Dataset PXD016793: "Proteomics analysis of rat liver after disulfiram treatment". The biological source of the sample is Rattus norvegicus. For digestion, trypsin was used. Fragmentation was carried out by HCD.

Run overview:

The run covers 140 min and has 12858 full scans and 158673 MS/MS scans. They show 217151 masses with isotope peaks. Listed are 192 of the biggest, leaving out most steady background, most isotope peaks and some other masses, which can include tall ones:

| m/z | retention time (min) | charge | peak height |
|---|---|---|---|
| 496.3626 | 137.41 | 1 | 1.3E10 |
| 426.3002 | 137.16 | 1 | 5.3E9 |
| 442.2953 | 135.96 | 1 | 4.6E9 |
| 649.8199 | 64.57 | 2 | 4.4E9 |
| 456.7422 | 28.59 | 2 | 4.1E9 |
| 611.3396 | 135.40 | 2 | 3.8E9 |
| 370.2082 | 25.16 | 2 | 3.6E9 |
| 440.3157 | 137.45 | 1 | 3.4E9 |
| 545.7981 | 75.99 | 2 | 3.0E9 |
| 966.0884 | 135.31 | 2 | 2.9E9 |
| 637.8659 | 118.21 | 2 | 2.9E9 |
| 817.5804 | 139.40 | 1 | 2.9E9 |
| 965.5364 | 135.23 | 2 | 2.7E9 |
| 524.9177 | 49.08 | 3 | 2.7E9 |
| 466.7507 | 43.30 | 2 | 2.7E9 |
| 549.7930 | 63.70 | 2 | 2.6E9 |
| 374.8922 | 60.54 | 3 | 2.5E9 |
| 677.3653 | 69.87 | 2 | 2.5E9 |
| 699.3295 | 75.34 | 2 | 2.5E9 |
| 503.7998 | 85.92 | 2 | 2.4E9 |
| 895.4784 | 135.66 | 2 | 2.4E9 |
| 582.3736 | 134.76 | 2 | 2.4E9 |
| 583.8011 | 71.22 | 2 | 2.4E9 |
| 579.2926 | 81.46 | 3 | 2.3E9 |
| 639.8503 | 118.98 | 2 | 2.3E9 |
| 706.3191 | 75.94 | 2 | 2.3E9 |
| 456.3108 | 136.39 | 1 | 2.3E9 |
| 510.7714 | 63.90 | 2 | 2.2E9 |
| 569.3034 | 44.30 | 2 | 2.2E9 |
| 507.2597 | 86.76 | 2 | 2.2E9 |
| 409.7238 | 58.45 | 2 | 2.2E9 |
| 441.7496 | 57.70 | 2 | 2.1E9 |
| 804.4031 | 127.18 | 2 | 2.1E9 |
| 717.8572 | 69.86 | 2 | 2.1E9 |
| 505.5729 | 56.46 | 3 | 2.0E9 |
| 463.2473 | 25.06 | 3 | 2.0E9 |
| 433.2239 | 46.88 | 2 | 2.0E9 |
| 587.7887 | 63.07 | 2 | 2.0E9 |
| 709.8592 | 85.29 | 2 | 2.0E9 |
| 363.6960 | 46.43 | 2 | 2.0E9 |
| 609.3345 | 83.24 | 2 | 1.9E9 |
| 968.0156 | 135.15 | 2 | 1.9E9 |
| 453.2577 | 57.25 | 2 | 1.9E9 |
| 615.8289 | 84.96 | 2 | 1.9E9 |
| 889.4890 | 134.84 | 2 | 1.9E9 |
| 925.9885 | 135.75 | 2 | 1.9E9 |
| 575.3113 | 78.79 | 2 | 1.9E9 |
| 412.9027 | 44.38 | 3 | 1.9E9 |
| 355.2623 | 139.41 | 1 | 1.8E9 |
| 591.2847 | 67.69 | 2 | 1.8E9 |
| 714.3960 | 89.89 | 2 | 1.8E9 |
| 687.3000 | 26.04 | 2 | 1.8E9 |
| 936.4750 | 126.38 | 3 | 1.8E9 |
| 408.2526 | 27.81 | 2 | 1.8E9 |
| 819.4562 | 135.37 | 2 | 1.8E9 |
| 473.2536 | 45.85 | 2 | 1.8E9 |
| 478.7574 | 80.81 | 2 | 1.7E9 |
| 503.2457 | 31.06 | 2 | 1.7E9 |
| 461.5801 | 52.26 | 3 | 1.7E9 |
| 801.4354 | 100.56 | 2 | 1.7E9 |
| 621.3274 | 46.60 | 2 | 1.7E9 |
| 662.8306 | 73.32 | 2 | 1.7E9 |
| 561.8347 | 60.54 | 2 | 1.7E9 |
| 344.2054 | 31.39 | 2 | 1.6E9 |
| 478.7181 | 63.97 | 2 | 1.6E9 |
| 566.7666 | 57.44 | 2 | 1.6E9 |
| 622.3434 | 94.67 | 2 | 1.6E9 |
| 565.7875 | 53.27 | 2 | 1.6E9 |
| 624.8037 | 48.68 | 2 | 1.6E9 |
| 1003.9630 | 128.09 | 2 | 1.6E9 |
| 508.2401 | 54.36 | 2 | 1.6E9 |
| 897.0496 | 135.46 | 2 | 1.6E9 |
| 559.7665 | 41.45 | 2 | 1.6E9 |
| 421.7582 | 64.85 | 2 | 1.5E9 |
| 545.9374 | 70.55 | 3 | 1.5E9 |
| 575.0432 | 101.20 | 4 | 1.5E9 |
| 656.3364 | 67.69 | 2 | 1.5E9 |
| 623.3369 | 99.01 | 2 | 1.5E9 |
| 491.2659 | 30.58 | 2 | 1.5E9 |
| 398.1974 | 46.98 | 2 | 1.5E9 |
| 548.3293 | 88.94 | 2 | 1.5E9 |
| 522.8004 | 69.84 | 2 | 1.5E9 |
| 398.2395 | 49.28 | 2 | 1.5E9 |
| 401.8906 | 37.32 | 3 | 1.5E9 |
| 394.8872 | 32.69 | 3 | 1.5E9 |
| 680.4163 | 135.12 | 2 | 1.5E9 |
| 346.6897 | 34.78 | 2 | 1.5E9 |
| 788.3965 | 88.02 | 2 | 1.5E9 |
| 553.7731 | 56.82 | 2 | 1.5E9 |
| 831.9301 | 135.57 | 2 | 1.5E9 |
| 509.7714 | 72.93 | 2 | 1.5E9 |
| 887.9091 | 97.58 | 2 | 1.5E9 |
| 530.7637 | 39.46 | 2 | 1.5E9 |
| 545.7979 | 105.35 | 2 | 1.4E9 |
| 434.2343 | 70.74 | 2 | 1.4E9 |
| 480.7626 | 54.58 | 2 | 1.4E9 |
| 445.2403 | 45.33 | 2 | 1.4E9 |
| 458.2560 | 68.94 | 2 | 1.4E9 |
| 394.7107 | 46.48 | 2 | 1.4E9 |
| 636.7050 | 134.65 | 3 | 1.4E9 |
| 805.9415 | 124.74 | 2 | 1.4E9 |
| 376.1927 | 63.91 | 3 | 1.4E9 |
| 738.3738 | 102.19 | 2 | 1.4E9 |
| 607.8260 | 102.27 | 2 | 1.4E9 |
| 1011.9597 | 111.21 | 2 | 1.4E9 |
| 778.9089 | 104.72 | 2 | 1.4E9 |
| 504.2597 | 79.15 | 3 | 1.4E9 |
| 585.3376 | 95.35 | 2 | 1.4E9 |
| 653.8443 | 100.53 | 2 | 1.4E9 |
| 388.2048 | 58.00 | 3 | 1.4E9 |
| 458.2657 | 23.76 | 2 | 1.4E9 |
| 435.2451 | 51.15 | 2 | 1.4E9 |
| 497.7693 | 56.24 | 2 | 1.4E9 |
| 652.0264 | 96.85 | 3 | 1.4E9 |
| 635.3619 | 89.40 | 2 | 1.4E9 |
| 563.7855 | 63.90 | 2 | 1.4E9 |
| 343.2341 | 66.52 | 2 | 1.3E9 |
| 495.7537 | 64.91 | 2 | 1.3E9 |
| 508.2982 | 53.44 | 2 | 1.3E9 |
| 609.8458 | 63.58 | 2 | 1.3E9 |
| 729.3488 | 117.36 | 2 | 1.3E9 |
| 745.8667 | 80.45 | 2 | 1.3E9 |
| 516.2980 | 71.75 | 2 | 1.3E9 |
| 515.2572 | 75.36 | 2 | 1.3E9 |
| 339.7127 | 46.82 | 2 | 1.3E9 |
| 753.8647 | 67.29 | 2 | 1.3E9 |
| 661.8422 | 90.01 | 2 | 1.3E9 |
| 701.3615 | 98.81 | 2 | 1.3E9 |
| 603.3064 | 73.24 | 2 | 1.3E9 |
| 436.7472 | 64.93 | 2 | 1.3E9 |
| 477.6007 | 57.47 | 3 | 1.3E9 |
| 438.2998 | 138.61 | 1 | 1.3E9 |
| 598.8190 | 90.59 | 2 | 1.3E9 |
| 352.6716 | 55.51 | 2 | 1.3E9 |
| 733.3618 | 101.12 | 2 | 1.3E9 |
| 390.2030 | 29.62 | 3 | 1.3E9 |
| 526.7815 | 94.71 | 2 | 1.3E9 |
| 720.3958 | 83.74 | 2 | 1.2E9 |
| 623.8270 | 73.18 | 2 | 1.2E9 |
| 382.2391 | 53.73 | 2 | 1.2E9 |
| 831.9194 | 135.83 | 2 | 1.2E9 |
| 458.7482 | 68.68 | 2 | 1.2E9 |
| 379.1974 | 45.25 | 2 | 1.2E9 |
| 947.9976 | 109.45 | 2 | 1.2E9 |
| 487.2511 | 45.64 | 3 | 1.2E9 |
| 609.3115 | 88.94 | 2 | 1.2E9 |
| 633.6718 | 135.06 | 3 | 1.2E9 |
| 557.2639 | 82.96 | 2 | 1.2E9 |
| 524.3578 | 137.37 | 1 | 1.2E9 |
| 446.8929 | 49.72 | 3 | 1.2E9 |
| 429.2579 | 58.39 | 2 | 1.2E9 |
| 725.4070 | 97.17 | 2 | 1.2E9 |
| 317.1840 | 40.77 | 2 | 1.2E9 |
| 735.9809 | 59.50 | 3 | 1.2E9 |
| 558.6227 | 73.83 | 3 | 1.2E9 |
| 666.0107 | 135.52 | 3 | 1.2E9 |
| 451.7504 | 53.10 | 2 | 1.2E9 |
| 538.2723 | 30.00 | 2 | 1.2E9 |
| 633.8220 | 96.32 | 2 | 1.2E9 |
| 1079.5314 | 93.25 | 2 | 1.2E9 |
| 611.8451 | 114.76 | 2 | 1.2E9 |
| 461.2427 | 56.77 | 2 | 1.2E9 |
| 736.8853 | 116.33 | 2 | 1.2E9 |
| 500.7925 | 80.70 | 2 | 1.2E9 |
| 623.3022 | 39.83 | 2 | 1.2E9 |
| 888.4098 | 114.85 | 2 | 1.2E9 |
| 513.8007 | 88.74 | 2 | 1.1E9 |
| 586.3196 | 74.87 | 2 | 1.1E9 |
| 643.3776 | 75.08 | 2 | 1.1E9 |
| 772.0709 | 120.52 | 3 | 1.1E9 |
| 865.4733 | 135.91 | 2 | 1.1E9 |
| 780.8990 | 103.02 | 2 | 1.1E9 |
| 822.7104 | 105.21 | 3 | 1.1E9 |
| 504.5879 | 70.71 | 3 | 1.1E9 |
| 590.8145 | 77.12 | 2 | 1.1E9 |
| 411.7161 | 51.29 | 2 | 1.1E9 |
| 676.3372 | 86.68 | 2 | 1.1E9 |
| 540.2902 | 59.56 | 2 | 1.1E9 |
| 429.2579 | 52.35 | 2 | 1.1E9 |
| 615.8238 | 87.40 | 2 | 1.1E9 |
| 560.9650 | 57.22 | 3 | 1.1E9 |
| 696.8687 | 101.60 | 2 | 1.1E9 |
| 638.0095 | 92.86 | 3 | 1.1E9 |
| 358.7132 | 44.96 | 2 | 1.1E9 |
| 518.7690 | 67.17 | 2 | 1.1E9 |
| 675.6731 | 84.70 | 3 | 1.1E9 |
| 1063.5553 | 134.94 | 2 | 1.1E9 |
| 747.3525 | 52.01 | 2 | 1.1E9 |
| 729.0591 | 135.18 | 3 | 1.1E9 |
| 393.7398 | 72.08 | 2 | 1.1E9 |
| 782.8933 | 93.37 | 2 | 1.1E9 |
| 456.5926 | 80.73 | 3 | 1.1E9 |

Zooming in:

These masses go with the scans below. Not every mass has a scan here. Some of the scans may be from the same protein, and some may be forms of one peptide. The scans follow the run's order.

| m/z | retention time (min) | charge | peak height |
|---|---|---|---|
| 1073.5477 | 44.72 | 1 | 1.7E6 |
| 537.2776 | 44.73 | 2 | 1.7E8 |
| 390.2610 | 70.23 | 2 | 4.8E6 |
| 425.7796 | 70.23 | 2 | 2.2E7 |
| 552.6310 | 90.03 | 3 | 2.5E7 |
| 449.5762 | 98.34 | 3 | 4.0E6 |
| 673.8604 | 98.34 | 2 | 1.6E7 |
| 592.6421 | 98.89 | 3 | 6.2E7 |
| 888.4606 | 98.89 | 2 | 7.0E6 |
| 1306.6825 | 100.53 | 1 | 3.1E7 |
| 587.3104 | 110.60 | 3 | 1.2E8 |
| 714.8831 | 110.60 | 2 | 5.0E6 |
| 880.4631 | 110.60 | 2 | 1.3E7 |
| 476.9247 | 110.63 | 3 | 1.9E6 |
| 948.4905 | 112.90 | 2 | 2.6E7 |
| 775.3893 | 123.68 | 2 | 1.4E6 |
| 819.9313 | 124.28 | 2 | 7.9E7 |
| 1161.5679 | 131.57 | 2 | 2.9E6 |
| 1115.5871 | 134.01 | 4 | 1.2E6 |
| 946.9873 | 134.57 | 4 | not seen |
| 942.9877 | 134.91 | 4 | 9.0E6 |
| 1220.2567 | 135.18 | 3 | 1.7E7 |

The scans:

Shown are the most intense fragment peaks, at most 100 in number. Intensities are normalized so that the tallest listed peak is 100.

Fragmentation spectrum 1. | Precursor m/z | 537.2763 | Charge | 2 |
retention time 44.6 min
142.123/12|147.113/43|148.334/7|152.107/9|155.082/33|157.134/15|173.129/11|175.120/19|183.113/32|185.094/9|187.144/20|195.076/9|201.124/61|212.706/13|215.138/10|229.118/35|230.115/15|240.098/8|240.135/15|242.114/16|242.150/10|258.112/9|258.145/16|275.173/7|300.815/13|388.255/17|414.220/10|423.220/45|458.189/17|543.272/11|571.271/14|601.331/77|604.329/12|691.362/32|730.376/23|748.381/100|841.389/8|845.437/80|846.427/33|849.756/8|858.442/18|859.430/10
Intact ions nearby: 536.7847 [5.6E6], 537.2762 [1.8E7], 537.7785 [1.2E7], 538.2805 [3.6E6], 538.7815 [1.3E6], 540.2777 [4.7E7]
Identified fragments:
748.381  y7
845.437  y8
201.124  a2
423.220  y8++
147.113  y1
229.118  b2
155.082  int(PG)
691.362  y6
730.376  y7-H2O
458.189  int(PGSSE)
388.255  y3
258.145  y2-NH3
242.114  int(PGS)
571.271  int(PGSSEL)
604.329  y5
414.220  y8-H2O++
242.150  int(LQ)
275.173  y2
Peptide matches:
  LDPGSSELQK | 0.99

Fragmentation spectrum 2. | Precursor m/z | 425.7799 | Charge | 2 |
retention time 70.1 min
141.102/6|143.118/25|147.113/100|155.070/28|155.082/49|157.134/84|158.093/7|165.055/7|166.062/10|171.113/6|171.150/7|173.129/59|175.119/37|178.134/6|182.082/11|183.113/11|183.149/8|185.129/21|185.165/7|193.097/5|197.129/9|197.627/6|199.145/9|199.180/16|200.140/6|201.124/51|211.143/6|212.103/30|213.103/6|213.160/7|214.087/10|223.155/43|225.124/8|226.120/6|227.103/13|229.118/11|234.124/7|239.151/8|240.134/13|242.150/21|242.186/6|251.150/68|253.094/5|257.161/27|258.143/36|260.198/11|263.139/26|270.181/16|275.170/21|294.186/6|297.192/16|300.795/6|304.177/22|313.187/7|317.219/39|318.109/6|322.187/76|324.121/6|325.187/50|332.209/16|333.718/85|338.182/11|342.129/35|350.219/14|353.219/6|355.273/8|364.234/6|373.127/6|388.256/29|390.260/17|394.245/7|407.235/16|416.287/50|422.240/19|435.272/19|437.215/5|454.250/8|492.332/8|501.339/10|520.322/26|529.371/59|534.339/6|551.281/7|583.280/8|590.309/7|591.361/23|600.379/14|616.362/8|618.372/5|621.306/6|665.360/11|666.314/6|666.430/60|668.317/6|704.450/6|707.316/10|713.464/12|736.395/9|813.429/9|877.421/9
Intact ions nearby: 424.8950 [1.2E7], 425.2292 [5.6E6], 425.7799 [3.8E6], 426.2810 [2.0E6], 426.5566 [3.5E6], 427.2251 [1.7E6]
Identified fragments:
147.113  y1
333.718  y6++
157.134  a2
322.187  b3
666.430  y6
529.371  y5
416.287  y4
317.219  y3
591.361  b6
304.177  b3-H2O
185.129  b2
435.272  b4
390.260  y7++
270.181  int(LVG)
350.219  int(HLV)
260.198  y2
704.450  b7
364.234  int(LHL)
242.186  y2-H2O
534.339  b5
Peptide matches:
  ALHLVGLK | 0.99

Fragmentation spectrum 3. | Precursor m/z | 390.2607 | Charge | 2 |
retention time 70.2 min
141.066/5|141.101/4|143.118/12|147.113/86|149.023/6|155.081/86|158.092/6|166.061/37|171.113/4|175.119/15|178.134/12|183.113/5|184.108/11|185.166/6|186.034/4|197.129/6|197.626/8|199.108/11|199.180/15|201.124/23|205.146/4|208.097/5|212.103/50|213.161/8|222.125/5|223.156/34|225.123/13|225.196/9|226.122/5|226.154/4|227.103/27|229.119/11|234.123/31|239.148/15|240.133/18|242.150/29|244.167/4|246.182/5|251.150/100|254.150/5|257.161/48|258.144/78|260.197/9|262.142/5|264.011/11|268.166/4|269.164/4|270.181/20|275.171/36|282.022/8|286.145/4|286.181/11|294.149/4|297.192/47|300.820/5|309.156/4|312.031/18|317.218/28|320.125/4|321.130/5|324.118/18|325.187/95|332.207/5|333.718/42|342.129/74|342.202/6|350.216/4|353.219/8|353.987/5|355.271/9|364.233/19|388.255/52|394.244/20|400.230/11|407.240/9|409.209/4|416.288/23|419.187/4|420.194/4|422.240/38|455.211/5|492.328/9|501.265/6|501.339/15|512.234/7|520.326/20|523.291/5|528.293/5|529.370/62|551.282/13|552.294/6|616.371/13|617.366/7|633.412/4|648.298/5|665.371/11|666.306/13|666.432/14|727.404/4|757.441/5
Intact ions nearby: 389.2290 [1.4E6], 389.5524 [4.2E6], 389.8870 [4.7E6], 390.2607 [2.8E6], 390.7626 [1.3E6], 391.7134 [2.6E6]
Against scan 2, this peptide measures about 71.04 Da lighter. The two peak together, so the shorter may have broken off the longer in the ion source. Shared peaks include that scan's y1, y2, y3, y4, y5, y6 and y6++. Shifted by that mass: scan 2's b3 to 251.150 (b2 here), b4 to 364.233 (b3 here), b6 to 520.326 (b5 here), b7 to 633.412 (b6 here).
Identified fragments:
251.150  b2
147.113  y1
529.370  y5
333.718  y6++
223.156  a2
317.218  y3
416.288  y4
270.181  int(LVG)
520.326  b5
364.233  b3
666.432  y6
260.197  y2
407.240  int(HLVG)
492.328  a5
633.412  b6
350.216  int(HLV)
Peptide matches:
  LHLVGLK | 0.99

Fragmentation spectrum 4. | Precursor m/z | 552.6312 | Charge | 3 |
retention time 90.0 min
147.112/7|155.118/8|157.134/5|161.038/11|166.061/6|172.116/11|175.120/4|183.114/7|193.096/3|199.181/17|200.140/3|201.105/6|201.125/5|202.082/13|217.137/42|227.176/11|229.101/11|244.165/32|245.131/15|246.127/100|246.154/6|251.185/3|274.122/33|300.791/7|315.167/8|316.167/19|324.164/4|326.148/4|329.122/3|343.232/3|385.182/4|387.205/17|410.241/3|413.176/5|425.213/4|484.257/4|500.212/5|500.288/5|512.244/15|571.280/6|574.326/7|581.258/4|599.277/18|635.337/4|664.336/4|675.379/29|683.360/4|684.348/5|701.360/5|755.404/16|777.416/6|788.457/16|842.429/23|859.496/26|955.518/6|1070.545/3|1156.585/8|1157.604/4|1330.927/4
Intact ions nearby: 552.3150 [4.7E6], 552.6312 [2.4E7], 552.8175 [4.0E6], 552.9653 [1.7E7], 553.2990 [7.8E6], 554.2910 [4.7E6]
Identified fragments:
246.127  a2
274.122  b2
244.165  y2
842.429  y8
387.205  b3
199.181  int(IL-CO)
755.404  y7
202.082  int(SN)
227.176  int(IL)
1156.585  y11
315.167  int(LSN)
147.112  y1
955.518  y9
701.360  b6
500.288  b4
684.348  b6-NH3
413.176  int(STSH)
425.213  int(TSHV)
683.360  b6-H2O
324.164  int(SHV)
635.337  y12++
343.232  y3
Peptide matches:
  C(cam)ILLSNLSSTSHVPK | 0.99

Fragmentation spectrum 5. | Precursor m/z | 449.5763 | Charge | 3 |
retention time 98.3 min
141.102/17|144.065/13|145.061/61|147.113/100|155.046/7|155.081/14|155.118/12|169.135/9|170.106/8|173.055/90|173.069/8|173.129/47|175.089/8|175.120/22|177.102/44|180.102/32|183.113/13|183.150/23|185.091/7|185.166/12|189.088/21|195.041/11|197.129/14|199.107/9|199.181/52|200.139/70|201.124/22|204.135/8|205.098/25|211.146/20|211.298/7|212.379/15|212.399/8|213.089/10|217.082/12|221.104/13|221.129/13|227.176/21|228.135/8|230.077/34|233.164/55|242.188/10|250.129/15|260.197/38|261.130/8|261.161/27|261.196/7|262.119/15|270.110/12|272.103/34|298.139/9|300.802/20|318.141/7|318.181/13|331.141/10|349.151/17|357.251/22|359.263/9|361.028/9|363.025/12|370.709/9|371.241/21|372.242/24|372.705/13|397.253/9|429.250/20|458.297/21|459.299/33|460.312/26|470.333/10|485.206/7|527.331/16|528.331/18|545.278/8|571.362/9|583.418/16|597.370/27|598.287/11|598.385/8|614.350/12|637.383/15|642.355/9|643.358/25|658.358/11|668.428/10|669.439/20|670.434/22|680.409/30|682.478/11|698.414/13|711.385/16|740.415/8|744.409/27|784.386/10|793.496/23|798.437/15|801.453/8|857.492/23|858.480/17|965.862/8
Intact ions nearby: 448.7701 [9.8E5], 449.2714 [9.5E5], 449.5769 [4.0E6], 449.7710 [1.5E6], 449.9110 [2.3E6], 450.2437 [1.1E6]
Identified fragments:
147.113  y1
173.055  b2
145.061  a2
260.197  y2
230.077  b3
680.409  y6-CH4SO
744.409  y6
597.370  y5
460.312  y4
793.496  y7-CH4SO
857.492  y7
429.250  y7++
262.119  int(GGF)
318.181  int(GFL)
372.705  y6++
242.188  y2-H2O
397.253  y7-CH4SO++
359.263  y3
155.046  b2-H2O
Peptide matches:
  DGGFLLM(ox)HTVLK | 0.99

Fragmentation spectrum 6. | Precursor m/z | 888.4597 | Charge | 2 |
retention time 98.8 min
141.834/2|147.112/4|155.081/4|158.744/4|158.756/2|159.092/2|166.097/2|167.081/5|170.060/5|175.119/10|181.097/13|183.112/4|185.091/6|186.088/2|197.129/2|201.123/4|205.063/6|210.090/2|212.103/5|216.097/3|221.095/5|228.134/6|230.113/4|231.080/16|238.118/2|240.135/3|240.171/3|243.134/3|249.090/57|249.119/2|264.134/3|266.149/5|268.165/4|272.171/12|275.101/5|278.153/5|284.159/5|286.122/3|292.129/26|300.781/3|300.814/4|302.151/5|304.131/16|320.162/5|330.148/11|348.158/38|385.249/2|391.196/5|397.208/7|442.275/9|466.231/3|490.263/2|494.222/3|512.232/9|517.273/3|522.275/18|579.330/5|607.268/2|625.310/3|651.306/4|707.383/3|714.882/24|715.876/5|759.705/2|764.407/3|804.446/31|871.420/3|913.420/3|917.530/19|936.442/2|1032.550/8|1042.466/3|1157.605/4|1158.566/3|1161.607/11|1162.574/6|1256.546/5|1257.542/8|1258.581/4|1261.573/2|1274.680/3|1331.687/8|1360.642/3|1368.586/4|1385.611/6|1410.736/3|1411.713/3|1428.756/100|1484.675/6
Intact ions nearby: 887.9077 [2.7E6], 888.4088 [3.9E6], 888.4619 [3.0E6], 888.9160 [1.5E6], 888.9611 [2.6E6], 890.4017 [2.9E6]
Identified fragments:
1428.756  y13
249.090  b2
348.158  b3
804.446  y7
714.882  y13++
917.530  y8
231.080  b2-H2O
272.171  y2
1161.607  y10
330.148  b3-H2O
175.119  y1
512.232  int(PGLED)
442.275  y4
1032.550  y9
1331.687  y12
397.208  int(PGLE)
185.091  b2-CH4SO
579.330  y5
284.159  b3-CH4SO
221.095  a2
320.162  a3
201.123  int(TV)
268.165  int(PGL)
155.081  int(PG)
183.112  int(TV-H2O)
764.407  y14++
1410.736  y13-H2O
1411.713  y13-NH3
707.383  y6
1274.680  y11
243.134  int(LE)
197.129  int(VP)
385.249  y3
Peptide matches:
  M(ox)TVPGLEDLPQHGLPR | 0.99

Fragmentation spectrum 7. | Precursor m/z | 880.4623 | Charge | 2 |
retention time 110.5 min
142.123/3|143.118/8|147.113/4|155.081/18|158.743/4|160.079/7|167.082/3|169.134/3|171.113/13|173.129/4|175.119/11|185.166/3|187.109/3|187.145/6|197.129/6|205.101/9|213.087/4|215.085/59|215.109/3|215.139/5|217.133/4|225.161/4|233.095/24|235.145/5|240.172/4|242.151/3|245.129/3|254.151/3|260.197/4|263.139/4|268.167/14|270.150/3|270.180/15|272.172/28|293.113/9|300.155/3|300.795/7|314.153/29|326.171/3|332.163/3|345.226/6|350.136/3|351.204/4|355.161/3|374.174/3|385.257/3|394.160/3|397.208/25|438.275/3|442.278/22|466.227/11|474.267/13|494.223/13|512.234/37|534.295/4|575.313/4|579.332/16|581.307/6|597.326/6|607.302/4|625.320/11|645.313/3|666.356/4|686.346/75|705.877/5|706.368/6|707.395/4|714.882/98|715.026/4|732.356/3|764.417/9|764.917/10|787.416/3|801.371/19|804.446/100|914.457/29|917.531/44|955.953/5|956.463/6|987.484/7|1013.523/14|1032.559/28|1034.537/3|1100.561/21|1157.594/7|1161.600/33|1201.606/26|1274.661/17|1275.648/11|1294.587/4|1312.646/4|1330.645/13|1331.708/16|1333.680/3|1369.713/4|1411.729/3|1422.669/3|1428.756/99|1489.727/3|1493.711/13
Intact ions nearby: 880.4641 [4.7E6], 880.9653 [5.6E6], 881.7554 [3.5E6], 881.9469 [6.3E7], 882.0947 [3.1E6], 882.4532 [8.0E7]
Compared with scan 6, this peptide measures about 15.99 Da lighter. Shared peaks include that scan's y7, y8, y9, y10, y12, y13, y13++ and y14++. Shifted by that mass: scan 6's b2 to 233.095, b3 to 332.163.
Identified fragments:
804.446  y7
1428.756  y13
714.882  y13++
215.085  b2-H2O
917.531  y8
512.234  int(PGLED)
1161.600  y10
314.153  b3-H2O
1032.559  y9
272.172  y2
397.208  int(PGLE)
233.095  b2
442.278  y4
155.081  int(PG)
1331.708  y12
579.332  y5
268.167  int(PGL)
171.113  int(GL)
175.119  y1
625.320  int(PGLEDL)
764.917  y14++ 13C
205.101  a2
764.417  y14++
143.118  int(GL-CO)
197.129  int(VP)
581.307  y10++
706.368  y13-NH3++
705.877  y13-H2O++
707.395  y6
666.356  y12++
300.155  int(GLE)
787.416  y7-NH3
385.257  y3
1411.729  y13-NH3
326.171  int(DLP)
169.134  int(VP-CO)
254.151  int(VPG)
332.163  b3
Peptide matches:
  MTVPGLEDLPQHGLPR | 0.99

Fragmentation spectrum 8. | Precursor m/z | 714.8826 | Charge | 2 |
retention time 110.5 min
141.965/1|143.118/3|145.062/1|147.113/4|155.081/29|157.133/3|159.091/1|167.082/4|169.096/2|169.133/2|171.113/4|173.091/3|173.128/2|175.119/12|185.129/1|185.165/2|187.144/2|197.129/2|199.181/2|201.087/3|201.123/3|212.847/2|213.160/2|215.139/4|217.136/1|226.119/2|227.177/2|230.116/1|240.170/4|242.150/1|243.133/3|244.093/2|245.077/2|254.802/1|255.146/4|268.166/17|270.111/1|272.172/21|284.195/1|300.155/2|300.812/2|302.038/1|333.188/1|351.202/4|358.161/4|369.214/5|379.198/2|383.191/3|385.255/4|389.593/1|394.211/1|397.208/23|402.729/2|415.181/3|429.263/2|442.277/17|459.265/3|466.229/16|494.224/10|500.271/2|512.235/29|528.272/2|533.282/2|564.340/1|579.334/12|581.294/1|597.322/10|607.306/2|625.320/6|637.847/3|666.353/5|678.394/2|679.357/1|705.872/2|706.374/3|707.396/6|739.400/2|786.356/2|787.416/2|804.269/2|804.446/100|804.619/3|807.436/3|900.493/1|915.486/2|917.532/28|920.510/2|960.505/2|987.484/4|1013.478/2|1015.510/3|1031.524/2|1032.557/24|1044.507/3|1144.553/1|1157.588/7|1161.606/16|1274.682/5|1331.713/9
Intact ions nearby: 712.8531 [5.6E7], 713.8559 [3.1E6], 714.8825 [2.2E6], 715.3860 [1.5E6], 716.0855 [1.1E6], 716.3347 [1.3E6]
Relative to scan 7, this peptide measures about 331.16 Da lighter. The two peak together, so the shorter may have broken off the longer in the ion source. The peaks in common include that scan's y5, y6, y7, y8, y9, y10, y12 and y12++.
Identified fragments:
804.446  y7
512.235  b5
155.081  b2
917.532  y8
1032.557  y9
397.208  b4
272.172  y2
268.166  b3
442.277  y4
1161.606  y10
579.334  y5
175.119  y1
494.224  b5-H2O
597.322  a6
1331.713  y12
1157.588  b11
625.320  b6
707.396  y6
1274.682  y11
666.353  y12++
369.214  a4
171.113  int(GL)
240.170  a3
385.255  y3
987.484  b9
255.146  y2-NH3
358.161  int(LED)
215.139  int(LE-CO)
143.118  int(GL-CO)
706.374  p-NH3++
637.847  y11++
1044.507  b10
243.133  int(LE)
415.181  int(GLED)
459.265  y8++
787.416  y7-NH3
226.119  int(PQ)
705.872  p-H2O++
607.306  b6-H2O
245.077  int(ED)
533.282  int(PQHGL)
300.155  int(GLE)
379.198  b4-H2O
402.729  y7++
900.493  y8-NH3
394.211  y7-NH3++
Peptide matches:
  PGLEDLPQHGLPR | 0.99

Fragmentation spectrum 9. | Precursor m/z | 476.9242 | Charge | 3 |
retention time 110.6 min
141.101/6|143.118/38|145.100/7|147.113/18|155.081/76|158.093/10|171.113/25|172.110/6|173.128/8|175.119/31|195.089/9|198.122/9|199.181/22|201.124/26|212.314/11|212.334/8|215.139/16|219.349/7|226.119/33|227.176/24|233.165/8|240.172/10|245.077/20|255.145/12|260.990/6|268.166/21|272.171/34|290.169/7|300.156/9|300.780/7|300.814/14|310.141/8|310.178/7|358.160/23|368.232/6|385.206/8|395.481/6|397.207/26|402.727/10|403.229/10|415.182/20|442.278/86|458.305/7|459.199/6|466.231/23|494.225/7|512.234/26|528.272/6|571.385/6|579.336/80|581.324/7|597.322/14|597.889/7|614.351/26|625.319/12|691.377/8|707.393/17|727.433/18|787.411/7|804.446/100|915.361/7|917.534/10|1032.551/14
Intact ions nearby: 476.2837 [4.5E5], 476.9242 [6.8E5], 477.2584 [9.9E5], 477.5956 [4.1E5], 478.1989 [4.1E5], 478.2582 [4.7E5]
Same neutral mass as scan 8, at another charge and at about the same time. Recurring here: scan 8's y2, y4, y5, y6, y7, y7++, y8 and y9.
Identified fragments:
804.446  y7
442.278  y4
579.336  y5
155.081  b2
143.118  int(GL-CO)
272.171  y2
226.119  int(PQ)
175.119  y1
512.234  b5
397.207  b4
171.113  int(GL)
358.160  int(LED)
268.166  b3
245.077  int(ED)
415.182  int(GLED)
707.393  y6
597.322  a6
1032.551  y9
255.145  y2-NH3
625.319  b6
158.093  y1-NH3
402.727  y7++
917.534  y8
240.172  a3
195.089  int(HG)
198.122  int(PQ-CO)
300.156  int(GLE)
290.169  y5++
494.225  b5-H2O
368.232  y3-NH3
Peptide matches:
  PGLEDLPQHGLPR | 0.99

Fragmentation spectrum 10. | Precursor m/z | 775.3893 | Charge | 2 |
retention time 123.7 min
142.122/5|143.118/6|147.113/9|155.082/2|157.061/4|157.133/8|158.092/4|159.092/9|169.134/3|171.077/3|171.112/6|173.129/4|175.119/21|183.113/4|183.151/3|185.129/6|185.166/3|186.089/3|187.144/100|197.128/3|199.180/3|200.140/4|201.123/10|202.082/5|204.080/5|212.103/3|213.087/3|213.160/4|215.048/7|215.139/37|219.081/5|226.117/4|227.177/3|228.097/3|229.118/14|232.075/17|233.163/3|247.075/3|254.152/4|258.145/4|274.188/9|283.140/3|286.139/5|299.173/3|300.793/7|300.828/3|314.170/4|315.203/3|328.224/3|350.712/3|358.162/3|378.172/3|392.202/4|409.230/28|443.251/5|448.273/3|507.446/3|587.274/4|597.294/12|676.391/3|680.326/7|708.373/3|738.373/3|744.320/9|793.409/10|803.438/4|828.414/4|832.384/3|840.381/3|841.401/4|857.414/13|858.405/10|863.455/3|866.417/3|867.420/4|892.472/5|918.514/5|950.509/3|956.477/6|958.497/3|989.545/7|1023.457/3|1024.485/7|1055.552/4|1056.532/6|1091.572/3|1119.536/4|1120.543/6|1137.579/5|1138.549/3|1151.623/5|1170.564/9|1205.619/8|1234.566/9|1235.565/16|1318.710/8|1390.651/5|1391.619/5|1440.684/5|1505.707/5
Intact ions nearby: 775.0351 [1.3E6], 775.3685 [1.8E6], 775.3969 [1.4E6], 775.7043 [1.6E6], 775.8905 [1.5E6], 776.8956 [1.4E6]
Identified fragments:
232.075  b2
147.113  y1
1205.619  y11
1318.710  y12
989.545  y9
204.080  a2
918.514  y8
448.273  y4
676.391  y6
Peptide matches:
  AC(cam)IDTALEN(deam)LSTLK | 0.65
  another sequence or form | 0.35

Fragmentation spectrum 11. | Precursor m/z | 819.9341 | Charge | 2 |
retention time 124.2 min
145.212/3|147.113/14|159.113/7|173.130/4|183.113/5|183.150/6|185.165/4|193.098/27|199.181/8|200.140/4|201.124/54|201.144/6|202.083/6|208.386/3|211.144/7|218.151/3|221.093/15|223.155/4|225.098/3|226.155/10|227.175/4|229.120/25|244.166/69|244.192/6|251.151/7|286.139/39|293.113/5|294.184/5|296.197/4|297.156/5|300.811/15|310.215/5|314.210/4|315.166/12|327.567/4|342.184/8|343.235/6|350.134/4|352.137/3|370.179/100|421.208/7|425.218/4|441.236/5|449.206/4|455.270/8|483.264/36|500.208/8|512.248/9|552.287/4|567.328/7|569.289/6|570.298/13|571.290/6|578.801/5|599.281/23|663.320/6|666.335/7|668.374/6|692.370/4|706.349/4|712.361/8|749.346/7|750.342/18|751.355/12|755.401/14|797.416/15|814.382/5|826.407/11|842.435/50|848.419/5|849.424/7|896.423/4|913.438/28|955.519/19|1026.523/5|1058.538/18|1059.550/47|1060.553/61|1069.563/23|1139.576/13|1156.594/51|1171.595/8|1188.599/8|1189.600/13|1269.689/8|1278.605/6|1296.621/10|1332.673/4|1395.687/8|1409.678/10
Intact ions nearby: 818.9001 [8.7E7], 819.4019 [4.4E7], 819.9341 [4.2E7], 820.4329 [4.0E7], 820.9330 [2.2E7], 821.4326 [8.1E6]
Relative to scan 4, the neutral mass is about 17.02 Da lighter. The peaks in common include that scan's y1, y2, y3, y7, y8, y9 and y11. Shifted by that mass: scan 4's b3 to 370.179, b4 to 483.264.
Identified fragments:
370.179  b3
244.166  y2
201.124  int(LS)
1156.594  y11
842.435  y8
483.264  b4
1069.563  y10
955.519  y9
797.416  b7
147.113  y1
755.401  y7
1139.576  y11-NH3
570.298  b5
315.166  int(LSN)
1296.621  b12
226.155  y2-H2O
342.184  a3
1395.687  b13
1269.689  y12
455.270  a4
199.181  int(IL-CO)
567.328  y5
666.335  b6-H2O
343.235  y3
1278.605  b12-H2O
202.083  int(SN)
668.374  y6
183.113  int(LS-H2O)
578.801  y11++
297.156  int(LSN-H2O)
552.287  b5-H2O
227.175  int(IL)
296.197  int(LLS-H2O)
314.210  int(LLS)
173.130  int(LS-CO)
225.098  int(SH)
Peptide matches:
  C(pyrocam)ILLSNLSSTSHVPK | 0.70
  another sequence or form | 0.30

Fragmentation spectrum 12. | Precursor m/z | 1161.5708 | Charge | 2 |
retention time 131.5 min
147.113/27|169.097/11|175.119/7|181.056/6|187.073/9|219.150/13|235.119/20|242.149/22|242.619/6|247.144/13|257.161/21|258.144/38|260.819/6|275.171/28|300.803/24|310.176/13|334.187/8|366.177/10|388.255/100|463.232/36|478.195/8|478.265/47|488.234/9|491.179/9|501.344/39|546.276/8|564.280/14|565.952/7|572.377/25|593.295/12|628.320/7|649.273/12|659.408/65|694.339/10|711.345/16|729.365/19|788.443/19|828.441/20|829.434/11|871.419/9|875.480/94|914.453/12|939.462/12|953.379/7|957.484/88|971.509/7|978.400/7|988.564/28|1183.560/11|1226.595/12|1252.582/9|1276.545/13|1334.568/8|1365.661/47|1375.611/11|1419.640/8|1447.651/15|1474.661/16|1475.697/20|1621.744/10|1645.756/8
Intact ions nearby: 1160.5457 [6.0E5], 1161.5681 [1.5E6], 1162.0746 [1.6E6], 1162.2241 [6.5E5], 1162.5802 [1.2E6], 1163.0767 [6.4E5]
Identified fragments:
388.255  y3
875.480  y8
957.484  b8
659.408  y6
1365.661  y12
501.344  y4
258.144  y2-NH3
463.232  int(PHVE)
275.171  y2
988.564  y9
147.113  y1
572.377  y5
242.149  int(LQ)
257.161  y2-H2O
235.119  int(PH)
828.441  b7
729.365  b6
788.443  y7
1447.651  b12
219.150  a2
247.144  b2
939.462  b8-H2O
914.453  y16++
1183.560  b10
366.177  int(HVE)
491.179  int(PEC(triox)L)
1334.568  b11
334.187  int(PHV)
Peptide matches:
  FVFTPHVEPEC(triox)LSESAILQK | 0.90

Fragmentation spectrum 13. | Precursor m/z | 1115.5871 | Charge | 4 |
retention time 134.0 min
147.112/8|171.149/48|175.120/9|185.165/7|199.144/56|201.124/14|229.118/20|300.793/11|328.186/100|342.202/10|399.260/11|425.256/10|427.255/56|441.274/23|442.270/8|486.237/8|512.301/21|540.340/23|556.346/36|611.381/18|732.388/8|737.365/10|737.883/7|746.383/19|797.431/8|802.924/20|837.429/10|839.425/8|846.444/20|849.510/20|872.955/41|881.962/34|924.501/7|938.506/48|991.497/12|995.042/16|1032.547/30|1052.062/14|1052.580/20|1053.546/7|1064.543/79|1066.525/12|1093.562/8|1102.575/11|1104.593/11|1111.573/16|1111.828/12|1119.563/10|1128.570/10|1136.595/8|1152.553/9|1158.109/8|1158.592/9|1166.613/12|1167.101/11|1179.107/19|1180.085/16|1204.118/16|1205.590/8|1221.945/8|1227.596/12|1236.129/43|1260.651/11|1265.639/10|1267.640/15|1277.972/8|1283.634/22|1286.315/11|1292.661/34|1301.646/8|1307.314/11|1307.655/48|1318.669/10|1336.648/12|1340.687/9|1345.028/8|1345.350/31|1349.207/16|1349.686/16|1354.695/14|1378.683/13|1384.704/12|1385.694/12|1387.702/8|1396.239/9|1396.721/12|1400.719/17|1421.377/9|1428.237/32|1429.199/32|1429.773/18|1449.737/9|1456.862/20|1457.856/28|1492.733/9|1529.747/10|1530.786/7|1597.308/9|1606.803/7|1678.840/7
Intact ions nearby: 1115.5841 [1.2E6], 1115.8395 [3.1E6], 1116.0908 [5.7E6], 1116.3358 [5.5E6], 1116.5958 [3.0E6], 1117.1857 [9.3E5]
Identified fragments:
328.186  b3
1064.543  y18++
427.255  b4
199.144  b2
171.149  a2
938.506  b18++
1236.129  y21++
872.955  b17-H2O++
556.346  y5
881.962  b17++
1292.661  y22++
1428.237  y25++
1032.547  y18-CH4SO++
540.340  b5
1283.634  y34+++
846.444  b16++
229.118  int(VE)
802.924  b15++
849.510  y7
1179.107  y20++
746.383  b14++
611.381  b6
1400.719  y12
995.042  b19++
1349.207  y23++
1204.118  y21-CH4SO++
1052.062  b20++
1354.695  b13
201.124  int(IS)
1227.596  y21-NH3++
1166.613  b22++
1384.704  y24++
1102.575  b21++
399.260  a4
1104.593  b11
1307.314  y35+++
737.365  b14-H2O++
1119.563  y19-H2O++
342.202  int(EVL)
425.256  y7++
1529.747  y13
837.429  b16-H2O++
1128.570  y19++
1396.239  y25-CH4SO++
1340.687  y23-NH3++
1136.595  y10
797.431  b8
1158.109  b22-NH3++
442.270  y4-NH3
486.237  int(QPM(ox)L)
1345.028  y36+++
147.112  y1
Peptide matches:
  VVEVLAGEGHLYSHISALLNTQPM(ox)LQLEYTATDRHPQALK | 0.99

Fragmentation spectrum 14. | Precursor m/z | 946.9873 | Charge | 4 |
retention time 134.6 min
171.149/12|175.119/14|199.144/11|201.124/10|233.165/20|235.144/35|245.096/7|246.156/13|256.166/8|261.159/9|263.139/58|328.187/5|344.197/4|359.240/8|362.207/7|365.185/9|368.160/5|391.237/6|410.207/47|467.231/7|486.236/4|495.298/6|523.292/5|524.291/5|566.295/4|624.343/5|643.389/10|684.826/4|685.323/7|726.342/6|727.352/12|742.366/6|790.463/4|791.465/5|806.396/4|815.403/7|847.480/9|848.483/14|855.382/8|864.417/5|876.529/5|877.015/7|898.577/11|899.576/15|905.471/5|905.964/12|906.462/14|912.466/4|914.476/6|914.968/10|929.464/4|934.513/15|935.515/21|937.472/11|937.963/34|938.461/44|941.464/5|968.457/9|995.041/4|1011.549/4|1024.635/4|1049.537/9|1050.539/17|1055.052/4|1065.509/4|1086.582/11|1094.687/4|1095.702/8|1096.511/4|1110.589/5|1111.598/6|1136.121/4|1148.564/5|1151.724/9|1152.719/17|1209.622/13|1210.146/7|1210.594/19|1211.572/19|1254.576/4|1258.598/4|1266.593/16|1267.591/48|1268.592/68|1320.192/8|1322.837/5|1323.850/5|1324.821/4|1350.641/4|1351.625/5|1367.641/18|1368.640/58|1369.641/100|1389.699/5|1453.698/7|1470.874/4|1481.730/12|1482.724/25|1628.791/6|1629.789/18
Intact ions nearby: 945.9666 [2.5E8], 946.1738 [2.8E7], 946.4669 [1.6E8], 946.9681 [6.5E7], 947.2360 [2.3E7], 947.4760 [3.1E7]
Relative to scan 13, this peptide measures about 674.40 Da lighter. Shared peaks include scan 13's b2, b3 and b19++. Moved by the same mass, divided by the ion's charge: that scan's y18++ to 727.352 (y12++ here).
Identified fragments:
175.119  y1
1209.622  y10
171.149  a2
727.352  y12++
1086.582  b11-H2O
199.144  b2
968.457  y8
855.382  y7
1453.698  y12
726.342  y6
1389.699  y12-CH4SO
328.187  b3
995.041  b19++
Peptide matches:
  VVEVLAGEGHLYSHISALLNTQPM(ox)LQLEYTATDR | 0.90
Probable second peptide in the scan: YVFITGC(cam)DSGFGNLLAR [z=2] - y2 246.156, b2 263.139, y3 359.240, b3 410.207, b4 523.292, b5 624.343, y6 643.389, y8 847.480, y9 934.513, y10 1049.537, y12 1266.593, y13 1367.641

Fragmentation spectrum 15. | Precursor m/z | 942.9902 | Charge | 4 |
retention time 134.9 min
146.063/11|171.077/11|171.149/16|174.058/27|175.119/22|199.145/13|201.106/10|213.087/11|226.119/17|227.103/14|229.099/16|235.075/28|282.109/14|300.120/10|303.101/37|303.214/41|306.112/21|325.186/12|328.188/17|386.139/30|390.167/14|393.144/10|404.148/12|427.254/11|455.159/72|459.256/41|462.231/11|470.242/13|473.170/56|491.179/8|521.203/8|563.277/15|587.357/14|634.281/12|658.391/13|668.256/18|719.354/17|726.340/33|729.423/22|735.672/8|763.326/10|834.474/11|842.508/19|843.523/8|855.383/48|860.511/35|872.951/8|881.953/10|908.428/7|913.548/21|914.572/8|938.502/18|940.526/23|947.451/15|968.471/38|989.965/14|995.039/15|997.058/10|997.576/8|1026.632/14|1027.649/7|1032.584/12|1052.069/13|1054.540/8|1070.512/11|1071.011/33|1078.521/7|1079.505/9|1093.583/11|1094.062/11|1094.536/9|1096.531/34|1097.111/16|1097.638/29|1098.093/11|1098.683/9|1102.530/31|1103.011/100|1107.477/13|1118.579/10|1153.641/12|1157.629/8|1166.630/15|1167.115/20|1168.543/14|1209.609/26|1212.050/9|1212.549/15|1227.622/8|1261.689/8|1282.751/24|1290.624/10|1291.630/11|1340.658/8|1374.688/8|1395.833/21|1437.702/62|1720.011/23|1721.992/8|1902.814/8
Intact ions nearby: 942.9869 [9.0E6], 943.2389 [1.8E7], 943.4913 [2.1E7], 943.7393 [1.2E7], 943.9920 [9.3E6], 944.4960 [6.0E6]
Against scan 14, the neutral mass is about 15.99 Da lighter. Shared peaks include scan 14's b2, b3, b19++, y1, y6, y7, y8 and y10. Shifted by that mass, divided by the ion's charge: that scan's y12 to 1437.702, y12++ to 719.354.
Identified fragments:
1437.702  y12
855.383  y7
968.471  y8
1096.531  y9
726.340  y6
1209.609  y10
175.119  y1
938.502  b18++
719.354  y12++
328.188  b3
171.149  a2
995.039  b19++
563.277  y5
1166.630  b22++
199.145  b2
470.242  int(QPML)
1052.069  b20++
1094.062  b21-NH3++
427.254  b4
1093.583  b21-H2O++
462.231  y4
881.953  b17++
1079.505  y9-NH3
1340.658  y11
872.951  b17-H2O++
1157.629  b22-H2O++
1078.521  y9-H2O
Peptide matches:
  VVEVLAGEGHLYSHISALLNTQPMLQLEYTATDR | 0.99

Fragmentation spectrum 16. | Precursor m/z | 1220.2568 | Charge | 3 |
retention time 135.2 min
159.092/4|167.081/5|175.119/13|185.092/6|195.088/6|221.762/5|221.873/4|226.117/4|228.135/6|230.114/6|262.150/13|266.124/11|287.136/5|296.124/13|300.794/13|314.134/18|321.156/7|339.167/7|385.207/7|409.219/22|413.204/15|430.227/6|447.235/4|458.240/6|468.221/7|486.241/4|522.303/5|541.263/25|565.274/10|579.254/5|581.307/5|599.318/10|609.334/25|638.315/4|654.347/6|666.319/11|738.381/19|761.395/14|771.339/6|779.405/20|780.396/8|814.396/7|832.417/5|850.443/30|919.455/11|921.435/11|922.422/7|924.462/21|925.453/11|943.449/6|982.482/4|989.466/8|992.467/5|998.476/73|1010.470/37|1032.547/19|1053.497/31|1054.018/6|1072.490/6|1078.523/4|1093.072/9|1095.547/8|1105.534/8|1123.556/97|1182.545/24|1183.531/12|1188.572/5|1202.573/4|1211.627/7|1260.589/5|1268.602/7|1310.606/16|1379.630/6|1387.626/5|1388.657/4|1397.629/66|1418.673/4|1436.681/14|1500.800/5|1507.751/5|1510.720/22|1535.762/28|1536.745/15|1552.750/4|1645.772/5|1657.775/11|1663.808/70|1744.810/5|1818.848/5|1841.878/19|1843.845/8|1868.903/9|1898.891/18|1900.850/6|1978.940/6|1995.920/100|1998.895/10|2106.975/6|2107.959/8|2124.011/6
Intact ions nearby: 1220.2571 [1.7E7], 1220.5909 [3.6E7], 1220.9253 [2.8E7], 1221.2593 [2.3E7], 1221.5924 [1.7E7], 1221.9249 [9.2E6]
Identified fragments:
1995.920  y17
1123.556  b11
998.476  y17++
1663.808  b16
1397.629  y11
1010.470  b10
1053.497  y8
850.443  b9
1535.762  b15
541.263  int(PSEVQ)
609.334  y5
1182.545  y9
409.219  y3
1510.720  y12
924.462  y7
779.405  b8
1841.878  y15
738.381  y6
314.134  int(PSE)
1898.891  y16
1310.606  y10
413.204  int(PSEV)
1436.681  b14
761.395  b8-H2O
175.119  y1
296.124  int(PSE-H2O)
262.150  y2
921.435  y15++
266.124  b3
1657.775  y13
666.319  b7
599.318  int(PGPSFL)
565.274  b6
1105.534  b11-H2O
989.466  y17-H2O++
339.167  int(PGPS)
1268.602  y22++
1379.630  y11-H2O
458.240  int(LAC(cam)L)
1978.940  y17-NH3
228.135  int(VQ)
2124.011  y18
195.088  b2
185.092  int(PS)
2106.975  y18-NH3
992.467  b10-H2O
167.081  int(PS-H2O)
1744.810  y14
1507.751  a15
832.417  b16++
522.303  y4
982.482  a10
1418.673  b14-H2O
159.092  W immonium
226.117  int(QP)
638.315  int(PSEVQP)
Peptide matches:
  GHALGETLAC(cam)LPSEVQPGPSFLSQEEWESLFSR | 0.99

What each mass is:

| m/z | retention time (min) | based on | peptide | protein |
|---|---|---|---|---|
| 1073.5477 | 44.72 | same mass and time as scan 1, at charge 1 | LDPGSSELQK | Fasn |
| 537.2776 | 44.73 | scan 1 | LDPGSSELQK | Fasn |
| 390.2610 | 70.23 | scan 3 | LHLVGLK | Fasn |
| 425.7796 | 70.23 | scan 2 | ALHLVGLK | Fasn |
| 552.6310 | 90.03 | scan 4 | C(cam)ILLSNLSSTSHVPK | Fasn |
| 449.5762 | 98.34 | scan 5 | DGGFLLM(ox)HTVLK | Fasn |
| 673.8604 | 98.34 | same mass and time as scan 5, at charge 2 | DGGFLLM(ox)HTVLK | Fasn |
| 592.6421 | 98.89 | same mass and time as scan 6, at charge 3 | M(ox)TVPGLEDLPQHGLPR | Fasn |
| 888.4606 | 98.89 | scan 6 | M(ox)TVPGLEDLPQHGLPR | Fasn |
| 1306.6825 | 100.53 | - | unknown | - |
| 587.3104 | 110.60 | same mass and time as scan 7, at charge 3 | MTVPGLEDLPQHGLPR | Fasn |
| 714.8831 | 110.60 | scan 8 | PGLEDLPQHGLPR | Fasn |
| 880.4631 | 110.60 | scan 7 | MTVPGLEDLPQHGLPR | Fasn |
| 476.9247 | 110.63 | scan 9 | PGLEDLPQHGLPR | Fasn |
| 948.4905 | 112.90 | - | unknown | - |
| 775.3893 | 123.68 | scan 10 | AC(cam)IDTALEN(deam)LSTLK (uncertain) | Fasn, if the peptide is right |
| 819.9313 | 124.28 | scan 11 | C(pyrocam)ILLSNLSSTSHVPK (uncertain) | Fasn, if the peptide is right |
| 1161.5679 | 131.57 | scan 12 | FVFTPHVEPEC(triox)LSESAILQK | Fasn |
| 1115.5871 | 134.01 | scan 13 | VVEVLAGEGHLYSHISALLNTQPM(ox)LQLEYTATDRHPQALK | Fasn |
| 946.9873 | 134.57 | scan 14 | VVEVLAGEGHLYSHISALLNTQPM(ox)LQLEYTATDR | Fasn |
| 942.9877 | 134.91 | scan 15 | VVEVLAGEGHLYSHISALLNTQPMLQLEYTATDR | Fasn |
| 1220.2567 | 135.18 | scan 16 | GHALGETLAC(cam)LPSEVQPGPSFLSQEEWESLFSR | Fasn |

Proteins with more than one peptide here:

- Scans 1, 2, 3, 4, 5, 6, 7, 8, 9, 12, 13, 14, 15 and 16: 11 peptides of Fatty acid synthase (Fasn, P12785). These scans cover residues 1118-1137, 1160-1175, 1237-1276, 1333-1377, 1379-1386 and 1464-1488 of its 2505 residues. Scans 10 and 11 may belong here too.